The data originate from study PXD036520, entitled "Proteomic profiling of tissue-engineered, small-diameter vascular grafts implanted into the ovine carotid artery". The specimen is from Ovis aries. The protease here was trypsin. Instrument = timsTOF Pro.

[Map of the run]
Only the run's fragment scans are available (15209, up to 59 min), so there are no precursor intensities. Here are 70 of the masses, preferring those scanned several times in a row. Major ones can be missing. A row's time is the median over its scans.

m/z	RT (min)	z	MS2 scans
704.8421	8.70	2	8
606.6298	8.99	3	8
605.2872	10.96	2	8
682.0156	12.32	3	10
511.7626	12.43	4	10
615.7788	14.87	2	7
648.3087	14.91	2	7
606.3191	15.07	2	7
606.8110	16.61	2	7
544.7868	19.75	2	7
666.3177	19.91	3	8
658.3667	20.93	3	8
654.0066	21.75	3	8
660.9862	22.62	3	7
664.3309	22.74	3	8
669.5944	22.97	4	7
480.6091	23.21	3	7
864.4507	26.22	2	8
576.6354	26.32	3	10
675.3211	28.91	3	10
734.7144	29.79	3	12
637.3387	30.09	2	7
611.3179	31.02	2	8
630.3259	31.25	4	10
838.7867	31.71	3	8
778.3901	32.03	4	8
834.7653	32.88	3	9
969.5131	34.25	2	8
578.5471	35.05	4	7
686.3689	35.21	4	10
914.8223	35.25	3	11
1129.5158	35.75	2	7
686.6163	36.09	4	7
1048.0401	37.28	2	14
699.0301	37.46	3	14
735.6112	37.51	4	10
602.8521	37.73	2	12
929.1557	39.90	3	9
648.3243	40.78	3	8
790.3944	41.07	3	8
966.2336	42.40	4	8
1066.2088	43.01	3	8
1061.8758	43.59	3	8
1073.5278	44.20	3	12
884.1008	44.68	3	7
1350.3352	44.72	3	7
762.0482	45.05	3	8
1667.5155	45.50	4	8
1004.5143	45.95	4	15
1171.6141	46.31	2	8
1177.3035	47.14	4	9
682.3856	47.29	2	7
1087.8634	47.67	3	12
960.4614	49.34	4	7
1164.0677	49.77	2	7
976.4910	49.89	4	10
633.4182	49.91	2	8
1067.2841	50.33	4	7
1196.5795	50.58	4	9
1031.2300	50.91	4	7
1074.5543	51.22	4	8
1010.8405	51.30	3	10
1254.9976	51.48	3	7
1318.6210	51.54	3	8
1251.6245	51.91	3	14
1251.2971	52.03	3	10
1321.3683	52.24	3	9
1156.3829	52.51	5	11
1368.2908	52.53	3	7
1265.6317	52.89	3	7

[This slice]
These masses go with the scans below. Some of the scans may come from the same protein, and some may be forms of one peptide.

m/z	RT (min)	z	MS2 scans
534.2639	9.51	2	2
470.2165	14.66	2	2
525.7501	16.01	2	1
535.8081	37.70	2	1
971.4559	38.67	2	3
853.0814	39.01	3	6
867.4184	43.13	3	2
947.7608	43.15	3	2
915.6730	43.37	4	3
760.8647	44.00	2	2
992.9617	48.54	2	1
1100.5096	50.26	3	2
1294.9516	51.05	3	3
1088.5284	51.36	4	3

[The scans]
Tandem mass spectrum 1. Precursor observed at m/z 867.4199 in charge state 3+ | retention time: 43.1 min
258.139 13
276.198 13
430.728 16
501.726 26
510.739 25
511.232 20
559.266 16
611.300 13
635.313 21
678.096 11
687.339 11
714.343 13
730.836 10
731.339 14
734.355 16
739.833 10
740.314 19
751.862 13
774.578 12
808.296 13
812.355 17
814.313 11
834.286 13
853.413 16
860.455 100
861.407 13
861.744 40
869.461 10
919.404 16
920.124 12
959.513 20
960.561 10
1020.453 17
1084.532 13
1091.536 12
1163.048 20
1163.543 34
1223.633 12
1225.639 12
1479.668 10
Best match: [+43.0058]-RPC[+57.0215]FSDLTLDETYVPKPFDEK [0.35] or another sequence or form [0.65]
From: Albumin (ALB, P14639), if the peptide is right
Peak assignments: 860.455 -> y7 | 861.744 -> parent-NH3^3 | 1163.543 -> b19^2+i | 501.726 -> b8-H2O^2 | 510.739 -> b8^2 | 635.313 -> y5 | 1163.048 -> b19^2 | 959.513 -> y8 | 812.355 -> b13-H2O^2 | 1020.453 -> b8 | 430.728 -> y7^2 | 919.404 -> b7 | 734.355 -> y12^2 | 731.339 -> b12-H2O^2+i | 861.407 -> parent-H2O^3 | 714.343 -> int(PKPFDE) | 1223.633 -> y10 | 739.833 -> b12^2 | 730.836 -> b12-H2O^2

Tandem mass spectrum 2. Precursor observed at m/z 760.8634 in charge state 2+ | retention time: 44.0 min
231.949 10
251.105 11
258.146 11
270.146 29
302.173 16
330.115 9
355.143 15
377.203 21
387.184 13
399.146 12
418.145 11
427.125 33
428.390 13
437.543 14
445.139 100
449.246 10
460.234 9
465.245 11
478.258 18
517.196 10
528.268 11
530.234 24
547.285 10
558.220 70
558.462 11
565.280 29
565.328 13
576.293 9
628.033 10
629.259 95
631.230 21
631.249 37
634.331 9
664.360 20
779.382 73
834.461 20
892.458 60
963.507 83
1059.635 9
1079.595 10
Best match: C[+39.9949]VSDLALDVSTTEK [0.70] or another sequence or form [0.30]
From: Integrin subunit alpha 1 (ITGA1, A0AC11AUN8), if the peptide is right
Peak assignments: 445.139 -> b4 | 629.259 -> b6 | 963.507 -> y9 | 779.382 -> y7 | 558.220 -> b5 | 892.458 -> y8 | 427.125 -> b4-H2O | 565.280 -> y5 | 377.203 -> y3 | 664.360 -> y6 | 478.258 -> y4 | 258.146 -> y2-H2O | 460.234 -> y4-H2O | 330.115 -> b3

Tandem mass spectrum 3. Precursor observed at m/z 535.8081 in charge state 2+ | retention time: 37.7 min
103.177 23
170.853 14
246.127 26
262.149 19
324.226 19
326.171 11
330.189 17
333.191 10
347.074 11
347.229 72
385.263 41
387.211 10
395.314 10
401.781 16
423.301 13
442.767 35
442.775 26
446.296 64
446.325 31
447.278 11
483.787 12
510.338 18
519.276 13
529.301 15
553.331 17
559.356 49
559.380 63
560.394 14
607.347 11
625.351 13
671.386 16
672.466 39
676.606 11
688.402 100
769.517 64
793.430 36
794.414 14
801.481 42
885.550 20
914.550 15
Best match: DADPLLVSLK [0.99]
From: Coronin 1C (CORO1C, A0AC11B4K7)
Peak assignments: 347.229 -> y3 | 446.296 -> y4 | 769.517 -> y7 | 559.380 -> y5 | 385.263 -> y7^2 | 672.466 -> y6 | 442.775 -> y8^2 | 324.226 -> int(PLL) | 326.171 -> int(DPL)

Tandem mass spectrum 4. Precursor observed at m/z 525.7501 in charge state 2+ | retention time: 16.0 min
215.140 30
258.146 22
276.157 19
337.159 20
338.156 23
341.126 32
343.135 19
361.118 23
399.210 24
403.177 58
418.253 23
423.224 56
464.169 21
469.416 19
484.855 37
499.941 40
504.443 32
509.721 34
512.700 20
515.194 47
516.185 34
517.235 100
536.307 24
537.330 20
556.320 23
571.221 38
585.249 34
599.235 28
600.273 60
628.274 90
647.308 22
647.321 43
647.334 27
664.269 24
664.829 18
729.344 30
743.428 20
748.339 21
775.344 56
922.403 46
Best match: KN[-17.0265]C[+57.0215]ELFEK [0.55] or another sequence or form [0.45]
From: Albumin (ALB, P14639), if the peptide is right
Peak assignments: 517.235 -> parent-NH3^2 | 628.274 -> b5 | 423.224 -> y3 | 775.344 -> b6 | 515.194 -> b4 | 922.403 -> y7 | 647.334 -> y5-H2O | 536.307 -> y4 | 258.146 -> y2-H2O | 276.157 -> y2

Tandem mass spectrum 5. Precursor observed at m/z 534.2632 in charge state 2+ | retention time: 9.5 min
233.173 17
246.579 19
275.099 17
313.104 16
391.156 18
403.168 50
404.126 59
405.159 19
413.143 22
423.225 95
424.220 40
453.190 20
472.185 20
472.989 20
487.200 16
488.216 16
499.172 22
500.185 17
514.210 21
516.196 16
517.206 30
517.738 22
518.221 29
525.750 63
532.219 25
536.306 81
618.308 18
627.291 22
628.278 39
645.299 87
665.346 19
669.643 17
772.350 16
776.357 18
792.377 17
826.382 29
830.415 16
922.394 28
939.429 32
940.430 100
Best match: KNC[+57.0215]ELFEK [0.99]
From: Albumin (ALB, P14639)
Peak assignments: 423.225 -> y3 | 645.299 -> b5 | 536.306 -> y4 | 525.750 -> parent-NH3^2 | 403.168 -> b3 | 628.278 -> b5-NH3 | 939.429 -> y7 | 517.206 -> int(NC[+57.0215]EL) | 922.394 -> y7-NH3 | 532.219 -> b4 | 627.291 -> b5-H2O | 514.210 -> b4-H2O | 665.346 -> y5 | 792.377 -> b6

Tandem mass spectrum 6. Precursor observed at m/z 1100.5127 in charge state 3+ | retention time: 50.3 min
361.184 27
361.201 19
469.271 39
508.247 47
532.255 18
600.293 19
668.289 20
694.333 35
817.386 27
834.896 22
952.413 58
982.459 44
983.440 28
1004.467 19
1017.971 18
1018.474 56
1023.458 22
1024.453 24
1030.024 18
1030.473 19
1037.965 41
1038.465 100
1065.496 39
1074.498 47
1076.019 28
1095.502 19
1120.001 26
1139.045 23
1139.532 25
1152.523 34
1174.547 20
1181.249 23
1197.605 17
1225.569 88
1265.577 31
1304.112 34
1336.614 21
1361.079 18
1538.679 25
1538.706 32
Best match: KSDLFQDDLYPDTAGPEAALEAEEWFEGR [0.90]
From: Coronin 1C (CORO1C, A0AC11B4K7)
Peak assignments: 1038.465 -> y19^2+i | 1225.569 -> b10 | 952.413 -> y7 | 508.247 -> y4 | 1074.498 -> b20^2 | 982.459 -> b18^2 | 1037.965 -> y19^2 | 1065.496 -> b20-H2O^2 | 694.333 -> y5 | 1538.706 -> b13 | 1265.577 -> y10 | 361.184 -> y3 | 817.386 -> y14^2 | 1024.453 -> y8+i | 1139.045 -> b21^2 | 1023.458 -> y8 | 1336.614 -> y11 | 1174.547 -> b22^2 | 1017.971 -> b19^2

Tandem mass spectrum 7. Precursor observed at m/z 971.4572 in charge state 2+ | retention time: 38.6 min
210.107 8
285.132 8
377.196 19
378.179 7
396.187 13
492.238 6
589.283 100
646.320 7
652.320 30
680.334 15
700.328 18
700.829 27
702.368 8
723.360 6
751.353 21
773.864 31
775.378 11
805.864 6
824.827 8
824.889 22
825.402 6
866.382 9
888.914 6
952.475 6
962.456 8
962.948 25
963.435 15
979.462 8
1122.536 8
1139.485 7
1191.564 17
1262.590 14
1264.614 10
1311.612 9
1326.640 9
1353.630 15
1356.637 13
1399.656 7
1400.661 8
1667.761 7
Best match: FFTFHADIC[+57.0215]TLPDTEK [0.99]
From: Albumin (ALB, P14639)
Peak assignments: 589.283 -> y5 | 773.864 -> y13^2 | 700.829 -> y12^2+i | 962.948 -> parent-NH3^2 | 824.889 -> b14-H2O^2 | 751.353 -> b6 | 377.196 -> y3 | 700.328 -> y12^2 | 1191.564 -> y10 | 1353.630 -> b11 | 963.435 -> y8 | 1262.590 -> y11 | 396.187 -> b3 | 866.382 -> b7 | 285.132 -> int(FH) | 979.462 -> b8 | 702.368 -> y6 | 962.456 -> parent-H2O^2 | 1400.661 -> y12+i | 1399.656 -> y12 | 1139.485 -> b9 | 378.179 -> b3-H2O | 888.914 -> y15-H2O^2 | 723.360 -> a6 | 492.238 -> y4

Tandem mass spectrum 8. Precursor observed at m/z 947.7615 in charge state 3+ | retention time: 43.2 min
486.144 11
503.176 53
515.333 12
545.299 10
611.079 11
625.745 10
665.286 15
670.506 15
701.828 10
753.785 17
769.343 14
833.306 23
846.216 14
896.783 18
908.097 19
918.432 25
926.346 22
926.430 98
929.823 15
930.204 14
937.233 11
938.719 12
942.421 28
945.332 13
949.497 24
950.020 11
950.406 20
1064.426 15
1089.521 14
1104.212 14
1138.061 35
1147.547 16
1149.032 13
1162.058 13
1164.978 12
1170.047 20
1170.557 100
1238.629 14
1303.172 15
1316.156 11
Best match: no reliable match

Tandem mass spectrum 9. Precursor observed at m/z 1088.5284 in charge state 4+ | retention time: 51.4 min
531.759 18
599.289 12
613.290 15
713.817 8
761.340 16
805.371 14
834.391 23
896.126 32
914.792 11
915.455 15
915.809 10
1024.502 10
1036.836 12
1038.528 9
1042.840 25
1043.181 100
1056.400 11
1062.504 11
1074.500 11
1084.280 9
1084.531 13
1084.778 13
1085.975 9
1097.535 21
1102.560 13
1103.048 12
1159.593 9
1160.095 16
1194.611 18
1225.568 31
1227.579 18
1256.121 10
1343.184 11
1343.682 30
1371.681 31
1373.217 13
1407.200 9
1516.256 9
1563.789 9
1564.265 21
Relative to scan 6, this peptide measures about 1051.57 Da heavier. Shared peaks include that scan's b10 and b20^2. Shifted by that mass, divided by the ion's charge: that scan's y14^2 to 1343.184 (y24^2 here).
Best match: KSDLFQDDLYPDTAGPEAALEAEEWFEGRDADPLLVSLK [0.60] or another sequence or form [0.40]
From: Coronin 1C (CORO1C, A0AC11B4K7), if the peptide is right
Peak assignments: 1225.568 -> b10 | 1371.681 -> y25^2 | 1343.682 -> y24^2+i | 1042.840 -> y29^3 | 834.391 -> b7 | 531.759 -> b9^2 | 1194.611 -> y21^2 | 761.340 -> b13-NH3^2 | 613.290 -> b10^2 | 805.371 -> b14^2 | 1084.531 -> parent-NH3^4+i | 1084.778 -> parent-NH3^4+2i | 1102.560 -> y19^2 | 1343.184 -> y24^2 | 914.792 -> y25^3 | 1062.504 -> b9 | 1074.500 -> b20^2 | 1084.280 -> parent-NH3^4 | 1563.789 -> y29^2 | 1407.200 -> y26^2

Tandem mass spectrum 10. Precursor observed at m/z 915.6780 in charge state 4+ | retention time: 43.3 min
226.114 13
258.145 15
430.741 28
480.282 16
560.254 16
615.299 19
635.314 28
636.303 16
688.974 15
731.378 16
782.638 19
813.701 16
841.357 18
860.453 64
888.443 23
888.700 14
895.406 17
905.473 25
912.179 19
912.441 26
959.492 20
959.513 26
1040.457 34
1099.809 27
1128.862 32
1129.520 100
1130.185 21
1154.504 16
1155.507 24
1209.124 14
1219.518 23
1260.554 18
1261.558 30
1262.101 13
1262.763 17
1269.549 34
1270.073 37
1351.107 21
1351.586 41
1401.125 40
Best match: C[+57.0215]C[+57.0215]TESLVN[-17.0265]RRPC[+57.0215]FSDLTLDETYVPKPFDEK [0.30] or another sequence or form [0.70]
From: Albumin (ALB, P14639), if the peptide is right
Peak assignments: 860.453 -> y7 | 1040.457 -> b17^2 | 1269.549 -> b21^2 | 1128.862 -> b28^3 | 635.314 -> y5 | 959.513 -> y8 | 1351.107 -> b22^2 | 1260.554 -> b21-H2O^2 | 1154.504 -> b19^2 | 258.145 -> y2-H2O

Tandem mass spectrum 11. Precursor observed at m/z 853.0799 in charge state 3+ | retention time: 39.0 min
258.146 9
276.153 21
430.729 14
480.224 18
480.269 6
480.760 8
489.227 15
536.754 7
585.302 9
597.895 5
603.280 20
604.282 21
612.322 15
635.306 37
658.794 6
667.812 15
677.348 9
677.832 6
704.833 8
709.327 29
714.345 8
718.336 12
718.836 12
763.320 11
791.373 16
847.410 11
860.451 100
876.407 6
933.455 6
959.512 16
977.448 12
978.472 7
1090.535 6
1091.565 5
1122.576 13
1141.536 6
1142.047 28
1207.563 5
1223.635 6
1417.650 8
Best match: RPC[+57.0215]FSDLTLDETYVPKPFDEK [0.99]
From: Albumin (ALB, P14639)
Peak assignments: 860.451 -> y7 | 635.306 -> y5 | 709.327 -> b12-H2O^2 | 276.153 -> y2 | 603.280 -> b10^2 | 480.224 -> b8-H2O^2 | 959.512 -> y8 | 612.322 -> y10^2 | 489.227 -> b8^2 | 667.812 -> b11^2 | 430.729 -> y7^2 | 1122.576 -> y9 | 718.836 -> b12^2+i | 718.336 -> b12^2 | 977.448 -> b8 | 847.410 -> parent-NH3^3 | 763.320 -> b6 | 585.302 -> int(PKPFD) | 258.146 -> y2-H2O | 1417.650 -> b12-H2O | 714.345 -> int(PKPFDE) | 1223.635 -> y10 | 658.794 -> b11-H2O^2 | 876.407 -> b7 | 480.269 -> y8^2 | 1141.536 -> b19^2 | 1090.535 -> b9

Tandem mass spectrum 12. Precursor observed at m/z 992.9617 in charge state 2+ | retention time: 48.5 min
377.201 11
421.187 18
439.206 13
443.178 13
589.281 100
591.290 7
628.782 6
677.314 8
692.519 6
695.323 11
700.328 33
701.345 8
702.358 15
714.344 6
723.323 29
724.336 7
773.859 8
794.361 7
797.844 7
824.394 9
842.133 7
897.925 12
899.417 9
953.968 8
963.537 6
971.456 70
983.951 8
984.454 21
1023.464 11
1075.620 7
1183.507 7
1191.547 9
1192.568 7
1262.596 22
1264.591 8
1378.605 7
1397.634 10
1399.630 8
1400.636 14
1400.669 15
Compared with scan 7, this peptide measures about 43.01 Da heavier. The peaks in common include scan 7's y3, y5, y6, y10, y11, y12, y12^2 and y13^2. Moved by the same mass: that scan's b3 to 439.206, b6 to 794.361.
Best match: [+43.0058]-FFTFHADIC[+57.0215]TLPDTEK [0.85] or another sequence or form [0.15]
From: Albumin (ALB, P14639)
Peak assignments: 589.281 -> y5 | 700.328 -> y12^2 | 723.323 -> b5 | 1262.596 -> y11 | 984.454 -> parent-NH3^2 | 421.187 -> b3-H2O | 702.358 -> y6 | 443.178 -> int(PDTE) | 439.206 -> b3 | 897.925 -> y15^2 | 377.201 -> y3 | 695.323 -> a5 | 824.394 -> y14^2 | 1191.547 -> y10 | 983.951 -> parent-H2O^2 | 773.859 -> y13^2 | 1399.630 -> y12 | 1378.605 -> b11-H2O | 794.361 -> b6

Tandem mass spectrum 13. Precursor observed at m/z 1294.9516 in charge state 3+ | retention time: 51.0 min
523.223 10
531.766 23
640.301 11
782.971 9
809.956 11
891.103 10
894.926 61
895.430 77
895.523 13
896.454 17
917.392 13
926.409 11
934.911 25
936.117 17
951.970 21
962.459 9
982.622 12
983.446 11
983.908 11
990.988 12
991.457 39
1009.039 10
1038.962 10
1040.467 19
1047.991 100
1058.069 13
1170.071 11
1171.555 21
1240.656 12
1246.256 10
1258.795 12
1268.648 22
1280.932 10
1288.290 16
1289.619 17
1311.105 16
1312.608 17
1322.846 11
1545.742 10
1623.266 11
Best match: NMEEPIALHEMDTSNGVLLPFYDPDTSIIYLC[+57.0215]GK [0.60] or another sequence or form [0.40]
From: Coronin 1C (CORO1C, A0AC11B4K7), if the peptide is right
Peak assignments: 1047.991 -> b19^2 | 895.430 -> y15^2+i | 894.926 -> y15^2 | 991.457 -> b18^2 | 934.911 -> b17^2 | 1170.071 -> b21^2 | 640.301 -> y5 | 926.409 -> b17-NH3^2

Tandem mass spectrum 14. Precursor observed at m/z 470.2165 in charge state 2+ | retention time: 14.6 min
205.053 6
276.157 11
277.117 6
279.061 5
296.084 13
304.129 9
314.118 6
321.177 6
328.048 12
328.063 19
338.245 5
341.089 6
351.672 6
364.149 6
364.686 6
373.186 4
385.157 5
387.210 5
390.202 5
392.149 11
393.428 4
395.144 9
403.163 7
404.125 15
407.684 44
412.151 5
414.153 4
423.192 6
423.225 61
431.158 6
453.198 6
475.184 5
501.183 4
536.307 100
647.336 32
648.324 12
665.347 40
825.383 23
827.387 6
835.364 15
Against scan 5, this peptide measures about 128.09 Da lighter. Recurring here: scan 5's y3, y4 and y5. Shifted by that mass: that scan's b4 to 404.125 (b3 here).
Best match: NC[+57.0215]ELFEK [0.99]
From: Albumin (ALB, P14639)
Peak assignments: 536.307 -> y4 | 423.225 -> y3 | 665.347 -> y5 | 647.336 -> y5-H2O | 825.383 -> y6 | 404.125 -> b3 | 648.324 -> y5-NH3 | 276.157 -> y2 | 403.163 -> int(C[+57.0215]EL) | 277.117 -> int(FE) | 390.202 -> int(ELF) | 385.157 -> int(C[+57.0215]EL-H2O)

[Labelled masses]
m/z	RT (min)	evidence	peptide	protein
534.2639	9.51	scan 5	KNC[+57.0215]ELFEK	ALB
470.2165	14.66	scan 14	NC[+57.0215]ELFEK	ALB
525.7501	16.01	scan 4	KN[-17.0265]C[+57.0215]ELFEK (uncertain)	ALB, if the peptide is right
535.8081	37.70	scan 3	DADPLLVSLK	CORO1C
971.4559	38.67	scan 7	FFTFHADIC[+57.0215]TLPDTEK	ALB
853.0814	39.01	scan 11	RPC[+57.0215]FSDLTLDETYVPKPFDEK	ALB
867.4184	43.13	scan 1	[+43.0058]-RPC[+57.0215]FSDLTLDETYVPKPFDEK (only a guess)	ALB, if the peptide is right
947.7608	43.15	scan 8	unassigned	-
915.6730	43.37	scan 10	C[+57.0215]C[+57.0215]TESLVN[-17.0265]RRPC[+57.0215]FSDLTLDETYVPKPFDEK (only a guess)	ALB, if the peptide is right
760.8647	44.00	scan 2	C[+39.9949]VSDLALDVSTTEK (uncertain)	ITGA1, if the peptide is right
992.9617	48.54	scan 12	[+43.0058]-FFTFHADIC[+57.0215]TLPDTEK	ALB
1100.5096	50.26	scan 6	KSDLFQDDLYPDTAGPEAALEAEEWFEGR	CORO1C
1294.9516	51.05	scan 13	NMEEPIALHEMDTSNGVLLPFYDPDTSIIYLC[+57.0215]GK (uncertain)	CORO1C, if the peptide is right
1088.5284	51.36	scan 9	KSDLFQDDLYPDTAGPEAALEAEEWFEGRDADPLLVSLK (uncertain)	CORO1C, if the peptide is right

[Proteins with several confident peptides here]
- Scans 3 and 6: 2 peptides of Coronin 1C (CORO1C, A0AC11B4K7). These scans cover residues 389-427 of its 510 residues. Scans 9 and 13 may belong here too.
- Scans 5, 7, 11, 12 and 14: 4 peptides of Albumin (ALB, P14639). These scans cover residues 413-420 and 508-544 of its 607 residues. Scans 1, 4 and 10 may belong here too.